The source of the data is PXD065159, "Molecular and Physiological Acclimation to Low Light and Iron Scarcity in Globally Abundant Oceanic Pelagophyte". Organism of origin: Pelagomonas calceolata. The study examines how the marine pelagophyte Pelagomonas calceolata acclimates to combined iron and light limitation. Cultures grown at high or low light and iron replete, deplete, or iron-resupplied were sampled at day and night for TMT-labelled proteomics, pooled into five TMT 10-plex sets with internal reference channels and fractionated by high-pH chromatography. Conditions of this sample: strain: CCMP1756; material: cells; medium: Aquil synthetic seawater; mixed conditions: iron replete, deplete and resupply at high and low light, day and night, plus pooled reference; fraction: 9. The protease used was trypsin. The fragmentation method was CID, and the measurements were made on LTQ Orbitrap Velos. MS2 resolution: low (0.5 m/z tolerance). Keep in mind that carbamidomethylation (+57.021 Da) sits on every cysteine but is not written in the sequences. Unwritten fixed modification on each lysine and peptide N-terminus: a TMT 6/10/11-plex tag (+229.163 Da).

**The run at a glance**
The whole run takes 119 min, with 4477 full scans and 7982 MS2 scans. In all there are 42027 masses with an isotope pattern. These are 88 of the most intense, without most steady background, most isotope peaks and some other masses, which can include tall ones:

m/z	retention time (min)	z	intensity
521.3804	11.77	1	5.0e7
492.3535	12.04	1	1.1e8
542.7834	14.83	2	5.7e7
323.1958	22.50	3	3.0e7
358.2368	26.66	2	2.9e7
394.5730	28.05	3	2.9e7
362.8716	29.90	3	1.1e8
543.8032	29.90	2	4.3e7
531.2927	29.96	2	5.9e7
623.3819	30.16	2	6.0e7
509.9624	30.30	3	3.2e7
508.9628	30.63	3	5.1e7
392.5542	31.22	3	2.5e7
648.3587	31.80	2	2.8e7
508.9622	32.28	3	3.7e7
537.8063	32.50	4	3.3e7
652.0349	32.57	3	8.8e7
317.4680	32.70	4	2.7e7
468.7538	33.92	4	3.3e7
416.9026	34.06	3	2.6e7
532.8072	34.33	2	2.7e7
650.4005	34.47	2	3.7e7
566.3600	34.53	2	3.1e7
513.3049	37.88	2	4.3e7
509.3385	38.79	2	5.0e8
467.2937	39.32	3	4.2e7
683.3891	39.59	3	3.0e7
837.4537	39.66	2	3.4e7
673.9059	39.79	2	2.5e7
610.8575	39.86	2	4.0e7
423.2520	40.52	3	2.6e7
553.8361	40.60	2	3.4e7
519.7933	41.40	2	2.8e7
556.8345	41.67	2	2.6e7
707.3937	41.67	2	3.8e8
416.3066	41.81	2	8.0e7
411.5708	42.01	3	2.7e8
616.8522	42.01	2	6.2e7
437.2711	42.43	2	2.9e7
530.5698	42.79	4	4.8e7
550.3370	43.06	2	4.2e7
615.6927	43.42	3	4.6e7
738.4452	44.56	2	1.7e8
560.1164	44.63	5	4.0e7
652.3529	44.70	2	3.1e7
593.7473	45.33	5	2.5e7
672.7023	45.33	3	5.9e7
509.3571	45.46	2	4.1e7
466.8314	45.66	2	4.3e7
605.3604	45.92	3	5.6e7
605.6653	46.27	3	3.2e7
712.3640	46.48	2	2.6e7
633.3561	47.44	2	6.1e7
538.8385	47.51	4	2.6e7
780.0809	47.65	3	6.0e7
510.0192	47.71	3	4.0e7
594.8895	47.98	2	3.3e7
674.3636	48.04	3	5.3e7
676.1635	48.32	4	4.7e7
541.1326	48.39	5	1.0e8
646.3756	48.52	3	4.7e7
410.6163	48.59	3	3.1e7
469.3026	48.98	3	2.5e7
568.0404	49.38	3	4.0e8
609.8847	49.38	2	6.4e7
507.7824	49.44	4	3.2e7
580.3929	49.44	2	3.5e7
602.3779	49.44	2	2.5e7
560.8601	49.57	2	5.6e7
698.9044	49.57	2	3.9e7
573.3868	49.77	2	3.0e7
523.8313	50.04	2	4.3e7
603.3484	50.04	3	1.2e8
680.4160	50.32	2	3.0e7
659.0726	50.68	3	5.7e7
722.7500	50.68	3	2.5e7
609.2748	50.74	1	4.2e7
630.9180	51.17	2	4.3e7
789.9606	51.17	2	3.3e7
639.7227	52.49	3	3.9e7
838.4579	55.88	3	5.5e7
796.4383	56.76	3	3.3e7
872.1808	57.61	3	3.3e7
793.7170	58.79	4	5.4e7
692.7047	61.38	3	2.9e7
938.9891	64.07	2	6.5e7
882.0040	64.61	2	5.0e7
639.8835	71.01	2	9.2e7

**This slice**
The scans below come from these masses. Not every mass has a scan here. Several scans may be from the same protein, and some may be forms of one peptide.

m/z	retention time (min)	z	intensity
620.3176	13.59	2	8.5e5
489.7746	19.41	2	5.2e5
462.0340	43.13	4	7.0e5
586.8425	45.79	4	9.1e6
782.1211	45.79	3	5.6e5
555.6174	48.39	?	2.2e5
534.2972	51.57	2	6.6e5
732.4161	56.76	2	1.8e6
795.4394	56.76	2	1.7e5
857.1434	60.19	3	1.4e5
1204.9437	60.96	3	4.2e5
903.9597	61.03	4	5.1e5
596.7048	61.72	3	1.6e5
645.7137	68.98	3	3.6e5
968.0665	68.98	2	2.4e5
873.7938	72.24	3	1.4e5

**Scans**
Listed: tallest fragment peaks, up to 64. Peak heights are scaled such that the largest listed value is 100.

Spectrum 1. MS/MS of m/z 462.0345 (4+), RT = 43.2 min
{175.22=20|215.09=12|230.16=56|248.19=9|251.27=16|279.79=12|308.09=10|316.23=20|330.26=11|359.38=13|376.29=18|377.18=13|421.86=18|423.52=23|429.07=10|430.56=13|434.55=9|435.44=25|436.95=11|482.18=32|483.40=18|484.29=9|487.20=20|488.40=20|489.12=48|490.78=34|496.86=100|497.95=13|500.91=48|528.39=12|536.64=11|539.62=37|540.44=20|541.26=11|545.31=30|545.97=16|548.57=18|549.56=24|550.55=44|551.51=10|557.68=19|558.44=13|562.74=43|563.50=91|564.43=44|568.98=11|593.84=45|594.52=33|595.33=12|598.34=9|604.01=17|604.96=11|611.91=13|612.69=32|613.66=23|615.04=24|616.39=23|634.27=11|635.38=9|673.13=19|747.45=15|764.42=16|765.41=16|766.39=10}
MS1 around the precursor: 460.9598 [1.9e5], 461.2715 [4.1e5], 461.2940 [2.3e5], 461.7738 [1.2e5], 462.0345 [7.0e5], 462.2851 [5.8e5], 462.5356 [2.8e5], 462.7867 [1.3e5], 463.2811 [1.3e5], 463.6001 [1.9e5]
Sequence: RDGTPLMVITRK
Estimated probability: 99%
Peak annotations:
{175.22=20 [?]|215.09=12 [?]|230.16=56 [?]|248.19=9 [?]|251.27=16 [b2++]|279.79=12 [b3++]|308.09=10 [?]|316.23=20 [?]|330.26=11 [b4++]|359.38=13 [?]|376.29=18 [y1]|377.18=13 [?]|421.86=18 [?]|423.52=23 [?]|429.07=10 [?]|430.56=13 [?]|434.55=9 [?]|435.44=25 [b6++]|436.95=11 [?]|482.18=32 [?]|483.40=18 [?]|484.29=9 [?]|487.20=20 [?]|488.40=20 [?]|489.12=48 [y6++]|490.78=34 [b11+++]|496.86=100 [?]|497.95=13 [?]|500.91=48 [b7++]|528.39=12 [?]|536.64=11 [?]|539.62=37 [?]|540.44=20 [?]|541.26=11 [?]|545.31=30 [y7++]|545.97=16 [?]|548.57=18 [?]|549.56=24 [?]|550.55=44 [b8++]|551.51=10 [?]|557.68=19 [?]|558.44=13 [?]|562.74=43 [?]|563.50=91 [?]|564.43=44 [?]|568.98=11 [?]|593.84=45 [y8++]|594.52=33 [?]|595.33=12 [?]|598.34=9 [?]|604.01=17 [?]|604.96=11 [?]|611.91=13 [?]|612.69=32 [?]|613.66=23 [?]|615.04=24 [?]|616.39=23 [?]|634.27=11 [?]|635.38=9 [?]|673.13=19 [y10++]|747.45=15 [?]|764.42=16 [?]|765.41=16 [?]|766.39=10 [?]}

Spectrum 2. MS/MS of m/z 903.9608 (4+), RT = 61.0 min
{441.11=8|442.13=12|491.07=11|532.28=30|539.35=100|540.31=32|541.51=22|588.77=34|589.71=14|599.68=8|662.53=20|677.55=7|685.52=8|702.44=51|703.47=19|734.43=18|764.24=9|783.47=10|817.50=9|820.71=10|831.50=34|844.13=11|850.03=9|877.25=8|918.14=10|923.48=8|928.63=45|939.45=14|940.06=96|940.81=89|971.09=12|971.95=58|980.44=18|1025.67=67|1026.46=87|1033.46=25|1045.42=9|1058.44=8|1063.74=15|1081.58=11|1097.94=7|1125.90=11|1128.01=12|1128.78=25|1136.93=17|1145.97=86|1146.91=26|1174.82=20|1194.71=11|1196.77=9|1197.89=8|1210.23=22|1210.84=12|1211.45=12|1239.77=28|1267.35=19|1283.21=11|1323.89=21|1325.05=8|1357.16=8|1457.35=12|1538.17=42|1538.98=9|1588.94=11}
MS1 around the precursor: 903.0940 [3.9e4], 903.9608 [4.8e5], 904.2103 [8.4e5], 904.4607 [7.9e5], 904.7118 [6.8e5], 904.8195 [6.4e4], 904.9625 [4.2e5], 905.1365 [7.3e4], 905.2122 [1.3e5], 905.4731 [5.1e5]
Sequence: TGDACM(ox)VTLEPTKPLCVESFAEYPPLGR
Estimated probability: 90%
Peak annotations:
{441.11=8 [b6++]|442.13=12 [y4]|491.07=11 [?]|532.28=30 [?]|539.35=100 [y5]|540.31=32 [y5 M+1]|541.51=22 [?]|588.77=34 [?]|589.71=14 [?]|599.68=8 [?]|662.53=20 [b10++]|677.55=7 [?]|685.52=8 [?]|702.44=51 [y6]|703.47=19 [y6 M+1]|734.43=18 [b5]|764.24=9 [y18+++]|783.47=10 [?]|817.50=9 [?]|820.71=10 [?]|831.50=34 [y7]|844.13=11 [?]|850.03=9 [?]|877.25=8 [?]|918.14=10 [?]|923.48=8 [?]|928.63=45 [?]|939.45=14 [?]|940.06=96 [b13++]|940.81=89 [?]|971.09=12 [?]|971.95=58 [?]|980.44=18 [b7]|1025.67=67 [?]|1026.46=87 [?]|1033.46=25 [?]|1045.42=9 [b15++]|1058.44=8 [?]|1063.74=15 [?]|1081.58=11 [b8]|1097.94=7 [?]|1125.90=11 [?]|1128.01=12 [?]|1128.78=25 [?]|1136.93=17 [?]|1145.97=86 [y18++]|1146.91=26 [?]|1174.82=20 [b17++]|1194.71=11 [b9]|1196.77=9 [?]|1197.89=8 [?]|1210.23=22 [y19++]|1210.84=12 [?]|1211.45=12 [?]|1239.77=28 [?]|1267.35=19 [?]|1283.21=11 [?]|1323.89=21 [?]|1325.05=8 [?]|1357.16=8 [?]|1457.35=12 [?]|1538.17=42 [b23++]|1538.98=9 [?]|1588.94=11 [?]}

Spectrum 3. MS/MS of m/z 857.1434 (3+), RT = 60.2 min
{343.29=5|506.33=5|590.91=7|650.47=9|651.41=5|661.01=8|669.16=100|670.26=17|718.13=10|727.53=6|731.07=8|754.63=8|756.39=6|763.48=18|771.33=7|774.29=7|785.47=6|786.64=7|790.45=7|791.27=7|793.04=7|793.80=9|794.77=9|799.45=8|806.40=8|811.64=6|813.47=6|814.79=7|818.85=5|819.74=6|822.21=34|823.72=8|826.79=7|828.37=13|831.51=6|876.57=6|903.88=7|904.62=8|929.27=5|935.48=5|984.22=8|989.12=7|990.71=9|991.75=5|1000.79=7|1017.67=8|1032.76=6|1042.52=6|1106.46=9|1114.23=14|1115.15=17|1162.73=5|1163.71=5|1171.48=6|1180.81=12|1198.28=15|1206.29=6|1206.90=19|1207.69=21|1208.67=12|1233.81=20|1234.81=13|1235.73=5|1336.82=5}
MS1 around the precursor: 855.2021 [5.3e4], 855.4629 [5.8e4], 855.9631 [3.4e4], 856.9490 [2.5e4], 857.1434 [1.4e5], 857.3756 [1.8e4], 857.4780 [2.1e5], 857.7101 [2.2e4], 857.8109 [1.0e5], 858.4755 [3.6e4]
Sequence: IYSGILNAGDGVYNSVKGQR
Estimated probability: 99%
Peak annotations:
{343.29=5 [?]|506.33=5 [b2]|590.91=7 [y8++]|650.47=9 [b4]|651.41=5 [?]|661.01=8 [?]|669.16=100 [y10++]|670.26=17 [?]|718.13=10 [?]|727.53=6 [?]|731.07=8 [?]|754.63=8 [?]|756.39=6 [?]|763.48=18 [b5]|771.33=7 [?]|774.29=7 [?]|785.47=6 [?]|786.64=7 [?]|790.45=7 [y13++]|791.27=7 [?]|793.04=7 [?]|793.80=9 [?]|794.77=9 [?]|799.45=8 [?]|806.40=8 [?]|811.64=6 [?]|813.47=6 [?]|814.79=7 [?]|818.85=5 [?]|819.74=6 [?]|822.21=34 [?]|823.72=8 [?]|826.79=7 [?]|828.37=13 [?]|831.51=6 [?]|876.57=6 [b6]|903.88=7 [?]|904.62=8 [?]|929.27=5 [?]|935.48=5 [?]|984.22=8 [?]|989.12=7 [y17++]|990.71=9 [b7]|991.75=5 [b7 M+1]|1000.79=7 [?]|1017.67=8 [y7]|1032.76=6 [y18++]|1042.52=6 [?]|1106.46=9 [?]|1114.23=14 [y19++]|1115.15=17 [?]|1162.73=5 [y8-H2O]|1163.71=5 [?]|1171.48=6 [?]|1180.81=12 [y8]|1198.28=15 [b19++]|1206.29=6 [?]|1206.90=19 [?]|1207.69=21 [?]|1208.67=12 [?]|1233.81=20 [b10]|1234.81=13 [b10 M+1]|1235.73=5 [?]|1336.82=5 [y10]}

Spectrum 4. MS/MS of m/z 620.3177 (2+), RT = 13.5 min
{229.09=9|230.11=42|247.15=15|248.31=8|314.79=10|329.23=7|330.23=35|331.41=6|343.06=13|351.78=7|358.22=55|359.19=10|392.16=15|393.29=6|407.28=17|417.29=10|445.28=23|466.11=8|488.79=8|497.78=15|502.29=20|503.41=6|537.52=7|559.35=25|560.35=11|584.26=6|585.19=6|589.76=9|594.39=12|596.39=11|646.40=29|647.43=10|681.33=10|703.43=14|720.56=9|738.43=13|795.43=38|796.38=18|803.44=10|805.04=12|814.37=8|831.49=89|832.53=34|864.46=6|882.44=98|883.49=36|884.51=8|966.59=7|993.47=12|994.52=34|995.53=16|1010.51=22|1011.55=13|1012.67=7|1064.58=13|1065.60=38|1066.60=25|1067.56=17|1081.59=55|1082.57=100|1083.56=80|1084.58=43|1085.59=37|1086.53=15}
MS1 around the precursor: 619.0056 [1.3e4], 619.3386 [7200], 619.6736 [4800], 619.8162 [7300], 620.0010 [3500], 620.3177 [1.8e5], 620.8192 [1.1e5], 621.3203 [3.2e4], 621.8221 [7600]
Sequence: QSGGSGQYAR
Estimated probability: 99%
Peak annotations:
{229.09=9 [?]|230.11=42 [?]|247.15=15 [?]|248.31=8 [?]|314.79=10 [?]|329.23=7 [?]|330.23=35 [a1]|331.41=6 [?]|343.06=13 [?]|351.78=7 [?]|358.22=55 [b1]|359.19=10 [b1 M+1]|392.16=15 [?]|393.29=6 [?]|407.28=17 [?]|417.29=10 [a2]|445.28=23 [b2]|466.11=8 [?]|488.79=8 [?]|497.78=15 [?]|502.29=20 [b3]|503.41=6 [b3 M+1]|537.52=7 [y4]|559.35=25 [b4]|560.35=11 [b4 M+1]|584.26=6 [?]|585.19=6 [?]|589.76=9 [?]|594.39=12 [y5]|596.39=11 [?]|646.40=29 [b5]|647.43=10 [b5 M+1]|681.33=10 [y6]|703.43=14 [b6]|720.56=9 [?]|738.43=13 [y7]|795.43=38 [y8]|796.38=18 [y8 M+1]|803.44=10 [a7]|805.04=12 [?]|814.37=8 [b7-NH3]|831.49=89 [b7]|832.53=34 [b7 M+1]|864.46=6 [y9-H2O]|882.44=98 [y9]|883.49=36 [y9 M+1]|884.51=8 [?]|966.59=7 [a8]|993.47=12 [?]|994.52=34 [b8]|995.53=16 [b8 M+1]|1010.51=22 [?]|1011.55=13 [?]|1012.67=7 [?]|1064.58=13 [?]|1065.60=38 [b9]|1066.60=25 [b9 M+1]|1067.56=17 [?]|1081.59=55 [?]|1082.57=100 [?]|1083.56=80 [?]|1084.58=43 [?]|1085.59=37 [?]|1086.53=15 [?]}

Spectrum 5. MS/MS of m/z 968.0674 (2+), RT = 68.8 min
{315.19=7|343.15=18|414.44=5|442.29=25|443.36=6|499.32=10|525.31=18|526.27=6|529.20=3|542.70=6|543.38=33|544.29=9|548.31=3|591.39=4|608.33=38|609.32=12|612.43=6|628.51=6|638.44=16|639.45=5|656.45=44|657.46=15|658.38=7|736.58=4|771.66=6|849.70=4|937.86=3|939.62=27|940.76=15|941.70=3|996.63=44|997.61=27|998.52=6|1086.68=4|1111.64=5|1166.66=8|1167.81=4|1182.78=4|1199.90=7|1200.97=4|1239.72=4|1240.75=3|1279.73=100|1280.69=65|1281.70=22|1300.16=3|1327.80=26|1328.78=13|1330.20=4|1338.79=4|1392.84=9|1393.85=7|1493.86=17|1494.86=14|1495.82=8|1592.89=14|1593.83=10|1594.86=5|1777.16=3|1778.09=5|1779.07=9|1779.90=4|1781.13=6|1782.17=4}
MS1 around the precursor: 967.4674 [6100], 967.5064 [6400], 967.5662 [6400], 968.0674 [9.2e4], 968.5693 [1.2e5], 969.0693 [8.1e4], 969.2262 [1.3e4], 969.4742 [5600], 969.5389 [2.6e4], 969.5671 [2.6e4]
Sequence: LVTLPADFLQPPPAAR
Estimated probability: 99%
Peak annotations:
{315.19=7 [a1]|343.15=18 [b1]|414.44=5 [?]|442.29=25 [b2]|443.36=6 [b2 M+1]|499.32=10 [?]|525.31=18 [b3-H2O]|526.27=6 [b3-H2O M+1]|529.20=3 [?]|542.70=6 [?]|543.38=33 [b3]|544.29=9 [b3 M+1]|548.31=3 [?]|591.39=4 [y6-NH3]|608.33=38 [y6]|609.32=12 [y6 M+1]|612.43=6 [?]|628.51=6 [a4]|638.44=16 [b4-H2O]|639.45=5 [?]|656.45=44 [b4]|657.46=15 [b4 M+1]|658.38=7 [?]|736.58=4 [?]|771.66=6 [?]|849.70=4 [?]|937.86=3 [?]|939.62=27 [b7]|940.76=15 [b7 M+1]|941.70=3 [?]|996.63=44 [y9]|997.61=27 [y9 M+1]|998.52=6 [?]|1086.68=4 [b8]|1111.64=5 [y10]|1166.66=8 [?]|1167.81=4 [?]|1182.78=4 [?]|1199.90=7 [b9]|1200.97=4 [b9 M+1]|1239.72=4 [?]|1240.75=3 [?]|1279.73=100 [y12]|1280.69=65 [y12 M+1]|1281.70=22 [?]|1300.16=3 [?]|1327.80=26 [b10]|1328.78=13 [b10 M+1]|1330.20=4 [?]|1338.79=4 [?]|1392.84=9 [y13]|1393.85=7 [y13 M+1]|1493.86=17 [y14]|1494.86=14 [y14 M+1]|1495.82=8 [?]|1592.89=14 [y15]|1593.83=10 [y15 M+1]|1594.86=5 [?]|1777.16=3 [?]|1778.09=5 [?]|1779.07=9 [?]|1779.90=4 [?]|1781.13=6 [?]|1782.17=4 [?]}

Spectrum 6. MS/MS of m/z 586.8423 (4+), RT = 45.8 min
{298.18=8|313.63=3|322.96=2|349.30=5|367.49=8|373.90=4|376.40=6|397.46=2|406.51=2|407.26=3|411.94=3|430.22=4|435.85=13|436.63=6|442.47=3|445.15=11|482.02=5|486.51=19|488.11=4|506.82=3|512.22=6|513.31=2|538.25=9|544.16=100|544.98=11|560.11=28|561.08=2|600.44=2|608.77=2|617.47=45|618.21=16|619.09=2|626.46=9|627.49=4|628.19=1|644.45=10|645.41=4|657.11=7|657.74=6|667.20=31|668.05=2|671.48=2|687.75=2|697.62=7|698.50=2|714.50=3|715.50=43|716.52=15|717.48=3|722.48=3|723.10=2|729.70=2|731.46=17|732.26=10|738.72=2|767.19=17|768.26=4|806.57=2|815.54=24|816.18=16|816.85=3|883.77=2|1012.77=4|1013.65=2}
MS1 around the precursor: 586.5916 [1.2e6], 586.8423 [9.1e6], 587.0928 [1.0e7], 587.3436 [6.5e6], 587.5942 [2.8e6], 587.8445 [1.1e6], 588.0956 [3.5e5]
Sequence: EAITAPAEVDFTHKK
Estimated probability: 99%
Peak annotations:
{298.18=8 [?]|313.63=3 [?]|322.96=2 [?]|349.30=5 [?]|367.49=8 [y2++]|373.90=4 [?]|376.40=6 [y1]|397.46=2 [?]|406.51=2 [?]|407.26=3 [?]|411.94=3 [?]|430.22=4 [b2]|435.85=13 [y3++]|436.63=6 [?]|442.47=3 [b7++]|445.15=11 [y7+++]|482.02=5 [?]|486.51=19 [y4++]|488.11=4 [?]|506.82=3 [b8++]|512.22=6 [?]|513.31=2 [?]|538.25=9 [?]|544.16=100 [y10+++]|544.98=11 [?]|560.11=28 [y5++]|561.08=2 [?]|600.44=2 [?]|608.77=2 [?]|617.47=45 [y6++]|618.21=16 [?]|619.09=2 [?]|626.46=9 [b4-H2O]|627.49=4 [b4-H2O M+1]|628.19=1 [?]|644.45=10 [b4]|645.41=4 [b4 M+1]|657.11=7 [?]|657.74=6 [?]|667.20=31 [y7++]|668.05=2 [?]|671.48=2 [?]|687.75=2 [?]|697.62=7 [?]|698.50=2 [?]|714.50=3 [?]|715.50=43 [b5]|716.52=15 [b5 M+1]|717.48=3 [?]|722.48=3 [?]|723.10=2 [?]|729.70=2 [?]|731.46=17 [y8++]|732.26=10 [?]|738.72=2 [?]|767.19=17 [y9++]|768.26=4 [?]|806.57=2 [?]|815.54=24 [y10++]|816.18=16 [?]|816.85=3 [?]|883.77=2 [?]|1012.77=4 [b8]|1013.65=2 [b8 M+1]}

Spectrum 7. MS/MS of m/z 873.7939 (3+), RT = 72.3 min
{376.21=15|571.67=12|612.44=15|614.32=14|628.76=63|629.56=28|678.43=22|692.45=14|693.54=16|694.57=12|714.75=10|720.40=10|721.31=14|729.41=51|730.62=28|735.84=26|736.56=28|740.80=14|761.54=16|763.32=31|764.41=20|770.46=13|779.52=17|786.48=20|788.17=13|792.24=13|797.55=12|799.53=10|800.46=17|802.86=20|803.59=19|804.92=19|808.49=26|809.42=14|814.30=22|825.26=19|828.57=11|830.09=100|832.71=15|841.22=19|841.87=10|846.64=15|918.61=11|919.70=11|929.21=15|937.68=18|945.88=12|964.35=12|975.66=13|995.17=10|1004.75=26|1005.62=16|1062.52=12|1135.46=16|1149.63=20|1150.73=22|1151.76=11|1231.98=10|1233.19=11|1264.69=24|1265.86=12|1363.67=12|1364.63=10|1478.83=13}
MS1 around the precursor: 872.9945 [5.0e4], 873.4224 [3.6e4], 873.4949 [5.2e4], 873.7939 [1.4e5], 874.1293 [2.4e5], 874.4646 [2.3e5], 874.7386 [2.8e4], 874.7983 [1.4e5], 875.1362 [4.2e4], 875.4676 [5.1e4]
Sequence: ATLVDGAFHDVDSSVLAFEIAGR
Estimated probability: 99%
Peak annotations:
{376.21=15 [?]|571.67=12 [?]|612.44=15 [?]|614.32=14 [b4]|628.76=63 [b10++]|629.56=28 [?]|678.43=22 [b11++]|692.45=14 [y6]|693.54=16 [?]|694.57=12 [?]|714.75=10 [?]|720.40=10 [?]|721.31=14 [?]|729.41=51 [b5]|730.62=28 [?]|735.84=26 [b12++]|736.56=28 [?]|740.80=14 [?]|761.54=16 [?]|763.32=31 [y7]|764.41=20 [y7 M+1]|770.46=13 [b13-H2O++]|779.52=17 [b13++]|786.48=20 [b6]|788.17=13 [?]|792.24=13 [?]|797.55=12 [?]|799.53=10 [?]|800.46=17 [?]|802.86=20 [?]|803.59=19 [?]|804.92=19 [?]|808.49=26 [y15++]|809.42=14 [?]|814.30=22 [?]|825.26=19 [?]|828.57=11 [?]|830.09=100 [?]|832.71=15 [?]|841.22=19 [?]|841.87=10 [?]|846.64=15 [?]|918.61=11 [?]|919.70=11 [?]|929.21=15 [b16++]|937.68=18 [?]|945.88=12 [y18++]|964.35=12 [?]|975.66=13 [y9]|995.17=10 [?]|1004.75=26 [?]|1005.62=16 [?]|1062.52=12 [y10]|1135.46=16 [?]|1149.63=20 [y11]|1150.73=22 [?]|1151.76=11 [?]|1231.98=10 [?]|1233.19=11 [?]|1264.69=24 [y12]|1265.86=12 [y12 M+1]|1363.67=12 [y13]|1364.63=10 [y13 M+1]|1478.83=13 [y14]}

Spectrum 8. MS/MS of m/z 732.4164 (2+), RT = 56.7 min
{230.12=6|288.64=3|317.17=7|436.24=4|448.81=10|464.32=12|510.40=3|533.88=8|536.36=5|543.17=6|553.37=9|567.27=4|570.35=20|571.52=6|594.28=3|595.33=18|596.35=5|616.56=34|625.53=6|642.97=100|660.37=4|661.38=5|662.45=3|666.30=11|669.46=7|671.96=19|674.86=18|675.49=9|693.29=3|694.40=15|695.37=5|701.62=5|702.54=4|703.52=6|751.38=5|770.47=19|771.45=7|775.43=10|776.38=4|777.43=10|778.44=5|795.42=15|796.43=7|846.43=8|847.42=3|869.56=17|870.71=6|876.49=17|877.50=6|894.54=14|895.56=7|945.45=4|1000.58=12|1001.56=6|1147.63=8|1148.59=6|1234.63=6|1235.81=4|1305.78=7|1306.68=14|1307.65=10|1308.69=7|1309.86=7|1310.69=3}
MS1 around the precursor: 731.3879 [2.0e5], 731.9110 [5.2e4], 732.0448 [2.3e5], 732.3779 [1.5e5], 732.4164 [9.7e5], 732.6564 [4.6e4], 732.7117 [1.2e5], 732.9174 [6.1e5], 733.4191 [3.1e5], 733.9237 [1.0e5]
Sequence: SFMVTVPQGLR
Estimated probability: 99%
Peak annotations:
{230.12=6 [?]|288.64=3 [?]|317.17=7 [b1]|436.24=4 [a2]|448.81=10 [?]|464.32=12 [b2]|510.40=3 [?]|533.88=8 [?]|536.36=5 [?]|543.17=6 [?]|553.37=9 [y5-NH3]|567.27=4 [a3]|570.35=20 [y5]|571.52=6 [y5 M+1]|594.28=3 [?]|595.33=18 [b3]|596.35=5 [b3 M+1]|616.56=34 [?]|625.53=6 [?]|642.97=100 [?]|660.37=4 [?]|661.38=5 [?]|662.45=3 [?]|666.30=11 [?]|669.46=7 [y6]|671.96=19 [?]|674.86=18 [?]|675.49=9 [?]|693.29=3 [?]|694.40=15 [b4]|695.37=5 [b4 M+1]|701.62=5 [?]|702.54=4 [?]|703.52=6 [?]|751.38=5 [?]|770.47=19 [y7]|771.45=7 [y7 M+1]|775.43=10 [?]|776.38=4 [?]|777.43=10 [b5-H2O]|778.44=5 [b5-H2O M+1]|795.42=15 [b5]|796.43=7 [b5 M+1]|846.43=8 [?]|847.42=3 [?]|869.56=17 [y8]|870.71=6 [y8 M+1]|876.49=17 [b6-H2O]|877.50=6 [b6-H2O M+1]|894.54=14 [b6]|895.56=7 [b6 M+1]|945.45=4 [?]|1000.58=12 [y9]|1001.56=6 [y9 M+1]|1147.63=8 [y10]|1148.59=6 [y10 M+1]|1234.63=6 [?]|1235.81=4 [?]|1305.78=7 [?]|1306.68=14 [?]|1307.65=10 [?]|1308.69=7 [?]|1309.86=7 [?]|1310.69=3 [?]}

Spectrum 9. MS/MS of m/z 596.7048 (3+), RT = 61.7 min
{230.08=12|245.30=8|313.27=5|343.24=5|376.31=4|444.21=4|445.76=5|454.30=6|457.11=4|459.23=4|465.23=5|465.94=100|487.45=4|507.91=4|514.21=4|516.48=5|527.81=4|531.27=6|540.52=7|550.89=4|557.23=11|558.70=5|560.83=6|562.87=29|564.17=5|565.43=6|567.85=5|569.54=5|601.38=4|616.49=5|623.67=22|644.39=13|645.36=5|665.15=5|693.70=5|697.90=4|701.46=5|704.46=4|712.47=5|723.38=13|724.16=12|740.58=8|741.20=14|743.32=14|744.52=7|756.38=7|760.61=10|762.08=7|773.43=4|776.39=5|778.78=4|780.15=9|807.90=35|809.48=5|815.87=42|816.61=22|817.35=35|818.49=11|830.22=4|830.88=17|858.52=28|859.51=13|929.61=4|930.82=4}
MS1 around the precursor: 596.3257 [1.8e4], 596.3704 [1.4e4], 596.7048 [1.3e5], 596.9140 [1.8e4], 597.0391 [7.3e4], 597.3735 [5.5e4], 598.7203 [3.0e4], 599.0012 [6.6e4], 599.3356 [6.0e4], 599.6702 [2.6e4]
Sequence: ITSLVDAVVKER
Estimated probability: 99%
Peak annotations:
{230.08=12 [?]|245.30=8 [?]|313.27=5 [?]|343.24=5 [b1]|376.31=4 [?]|444.21=4 [b2]|445.76=5 [?]|454.30=6 [?]|457.11=4 [?]|459.23=4 [?]|465.23=5 [?]|465.94=100 [y6++]|487.45=4 [?]|507.91=4 [?]|514.21=4 [?]|516.48=5 [?]|527.81=4 [?]|531.27=6 [b3]|540.52=7 [?]|550.89=4 [?]|557.23=11 [?]|558.70=5 [?]|560.83=6 [?]|562.87=29 [?]|564.17=5 [?]|565.43=6 [?]|567.85=5 [?]|569.54=5 [?]|601.38=4 [?]|616.49=5 [?]|623.67=22 [?]|644.39=13 [b4]|645.36=5 [b4 M+1]|665.15=5 [?]|693.70=5 [?]|697.90=4 [?]|701.46=5 [?]|704.46=4 [?]|712.47=5 [?]|723.38=13 [y11++]|724.16=12 [?]|740.58=8 [?]|741.20=14 [?]|743.32=14 [b5 or b10++]|744.52=7 [?]|756.38=7 [?]|760.61=10 [y4]|762.08=7 [?]|773.43=4 [?]|776.39=5 [?]|778.78=4 [?]|780.15=9 [?]|807.90=35 [b11++]|809.48=5 [?]|815.87=42 [?]|816.61=22 [?]|817.35=35 [?]|818.49=11 [?]|830.22=4 [?]|830.88=17 [?]|858.52=28 [b6]|859.51=13 [y5]|929.61=4 [b7]|930.82=4 [?]}

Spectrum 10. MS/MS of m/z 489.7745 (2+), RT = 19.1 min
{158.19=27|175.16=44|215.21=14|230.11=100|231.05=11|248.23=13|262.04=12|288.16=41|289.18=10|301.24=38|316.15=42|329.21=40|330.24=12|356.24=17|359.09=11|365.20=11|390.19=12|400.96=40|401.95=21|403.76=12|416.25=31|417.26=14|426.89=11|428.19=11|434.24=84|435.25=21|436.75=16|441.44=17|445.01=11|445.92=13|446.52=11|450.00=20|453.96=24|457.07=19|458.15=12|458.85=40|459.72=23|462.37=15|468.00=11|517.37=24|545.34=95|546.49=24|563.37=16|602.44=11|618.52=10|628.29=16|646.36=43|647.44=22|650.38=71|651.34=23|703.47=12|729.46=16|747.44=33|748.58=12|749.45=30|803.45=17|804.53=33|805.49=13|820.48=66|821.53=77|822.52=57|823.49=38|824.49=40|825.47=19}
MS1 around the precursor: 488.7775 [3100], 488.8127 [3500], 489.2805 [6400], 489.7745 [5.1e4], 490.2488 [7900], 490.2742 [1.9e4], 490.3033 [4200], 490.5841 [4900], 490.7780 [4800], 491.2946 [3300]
Sequence: VSETTGR
Estimated probability: 98%
Peak annotations:
{158.19=27 [?]|175.16=44 [y1]|215.21=14 [?]|230.11=100 [?]|231.05=11 [?]|248.23=13 [?]|262.04=12 [?]|288.16=41 [?]|289.18=10 [?]|301.24=38 [a1]|316.15=42 [?]|329.21=40 [b1]|330.24=12 [?]|356.24=17 [?]|359.09=11 [?]|365.20=11 [?]|390.19=12 [?]|400.96=40 [?]|401.95=21 [?]|403.76=12 [?]|416.25=31 [b2]|417.26=14 [?]|426.89=11 [?]|428.19=11 [?]|434.24=84 [y4]|435.25=21 [y4 M+1]|436.75=16 [?]|441.44=17 [?]|445.01=11 [?]|445.92=13 [?]|446.52=11 [?]|450.00=20 [?]|453.96=24 [?]|457.07=19 [?]|458.15=12 [?]|458.85=40 [?]|459.72=23 [?]|462.37=15 [?]|468.00=11 [?]|517.37=24 [a3]|545.34=95 [b3]|546.49=24 [b3 M+1]|563.37=16 [y5]|602.44=11 [?]|618.52=10 [?]|628.29=16 [b4-H2O]|646.36=43 [b4]|647.44=22 [b4 M+1]|650.38=71 [y6]|651.34=23 [y6 M+1]|703.47=12 [?]|729.46=16 [b5-H2O]|747.44=33 [b5]|748.58=12 [b5 M+1]|749.45=30 [?]|803.45=17 [?]|804.53=33 [b6]|805.49=13 [b6 M+1]|820.48=66 [?]|821.53=77 [?]|822.52=57 [?]|823.49=38 [?]|824.49=40 [?]|825.47=19 [?]}

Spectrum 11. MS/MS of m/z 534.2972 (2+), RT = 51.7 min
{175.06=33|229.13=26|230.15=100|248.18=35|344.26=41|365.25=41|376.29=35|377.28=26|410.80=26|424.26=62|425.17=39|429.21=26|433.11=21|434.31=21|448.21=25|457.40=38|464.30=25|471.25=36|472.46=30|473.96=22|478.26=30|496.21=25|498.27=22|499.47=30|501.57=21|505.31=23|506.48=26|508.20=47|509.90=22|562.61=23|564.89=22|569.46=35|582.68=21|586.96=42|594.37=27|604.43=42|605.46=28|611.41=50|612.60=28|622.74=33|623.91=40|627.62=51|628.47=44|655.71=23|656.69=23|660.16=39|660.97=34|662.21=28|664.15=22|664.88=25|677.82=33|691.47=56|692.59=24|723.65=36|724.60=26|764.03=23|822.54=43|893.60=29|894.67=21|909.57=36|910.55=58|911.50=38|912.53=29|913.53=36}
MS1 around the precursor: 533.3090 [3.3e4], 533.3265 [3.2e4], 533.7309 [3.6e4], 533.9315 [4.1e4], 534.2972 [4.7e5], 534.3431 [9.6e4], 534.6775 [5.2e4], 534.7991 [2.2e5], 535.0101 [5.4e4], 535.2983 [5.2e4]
Sequence: NLFSMAR
Estimated probability: 99%
Peak annotations:
{175.06=33 [y1]|229.13=26 [?]|230.15=100 [?]|248.18=35 [?]|344.26=41 [b1]|365.25=41 [?]|376.29=35 [?]|377.28=26 [y3]|410.80=26 [?]|424.26=62 [?]|425.17=39 [?]|429.21=26 [?]|433.11=21 [?]|434.31=21 [?]|448.21=25 [?]|457.40=38 [b2]|464.30=25 [y4]|471.25=36 [?]|472.46=30 [?]|473.96=22 [?]|478.26=30 [?]|496.21=25 [?]|498.27=22 [?]|499.47=30 [?]|501.57=21 [?]|505.31=23 [?]|506.48=26 [?]|508.20=47 [?]|509.90=22 [?]|562.61=23 [?]|564.89=22 [?]|569.46=35 [?]|582.68=21 [?]|586.96=42 [?]|594.37=27 [y5-NH3]|604.43=42 [b3]|605.46=28 [?]|611.41=50 [y5]|612.60=28 [?]|622.74=33 [?]|623.91=40 [?]|627.62=51 [?]|628.47=44 [?]|655.71=23 [?]|656.69=23 [?]|660.16=39 [?]|660.97=34 [?]|662.21=28 [?]|664.15=22 [?]|664.88=25 [?]|677.82=33 [?]|691.47=56 [b4]|692.59=24 [b4 M+1]|723.65=36 [?]|724.60=26 [?]|764.03=23 [?]|822.54=43 [b5]|893.60=29 [b6]|894.67=21 [b6 M+1]|909.57=36 [?]|910.55=58 [?]|911.50=38 [?]|912.53=29 [?]|913.53=36 [?]}

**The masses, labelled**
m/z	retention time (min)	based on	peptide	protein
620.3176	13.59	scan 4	QSGGSGQYAR	Elongation factor G, mitochondrial (A0A7S4E6M3)
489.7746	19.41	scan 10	VSETTGR	Elongation factor G, mitochondrial (A0A7S4E6M3)
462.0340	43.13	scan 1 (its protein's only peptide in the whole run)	RDGTPLMVITRK	Large ribosomal subunit protein eL24-related N-terminal domain-containing protein (A0A8J2SVR1) (rests on one peptide)
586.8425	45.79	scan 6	EAITAPAEVDFTHKK	Elongation factor G, mitochondrial (A0A7S4E6M3)
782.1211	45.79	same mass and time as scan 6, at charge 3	EAITAPAEVDFTHKK	Elongation factor G, mitochondrial (A0A7S4E6M3)
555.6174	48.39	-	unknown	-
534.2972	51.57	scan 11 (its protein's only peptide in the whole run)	NLFSMAR	vesicle-fusing ATPase (A0A7S3ZTD1) (rests on one peptide)
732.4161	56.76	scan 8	SFMVTVPQGLR	CUE domain-containing protein (A0A8J2WZU8)
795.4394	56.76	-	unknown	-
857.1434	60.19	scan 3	IYSGILNAGDGVYNSVKGQR	Elongation factor G, mitochondrial (A0A7S4E6M3)
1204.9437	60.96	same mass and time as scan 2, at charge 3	TGDACM(ox)VTLEPTKPLCVESFAEYPPLGR	Elongation factor 1-alpha (A0A8J2S8Y0)
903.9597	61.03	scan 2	TGDACM(ox)VTLEPTKPLCVESFAEYPPLGR	Elongation factor 1-alpha (A0A8J2S8Y0)
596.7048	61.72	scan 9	ITSLVDAVVKER	DUF7788 domain-containing protein (A0A8J2T2X7)
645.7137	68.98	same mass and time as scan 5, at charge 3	LVTLPADFLQPPPAAR	CUE domain-containing protein (A0A8J2WZU8)
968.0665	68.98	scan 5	LVTLPADFLQPPPAAR	CUE domain-containing protein (A0A8J2WZU8)
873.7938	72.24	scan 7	ATLVDGAFHDVDSSVLAFEIAGR	Elongation factor G, mitochondrial (A0A7S4E6M3)

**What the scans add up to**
- Scans 3, 4, 6, 7 and 10: 5 peptides of Elongation factor G, mitochondrial (PCAL00307_LOCUS8119, A0A7S4E6M3). These scans cover residues 38-44, 381-400, 535-559 and 617-639 of its 749 residues.
- Scans 5 and 8: 2 peptides of CUE domain-containing protein (PECAL_2P15530, A0A8J2WZU8). These scans cover residues 95-105 and 134-149 of its 177 residues.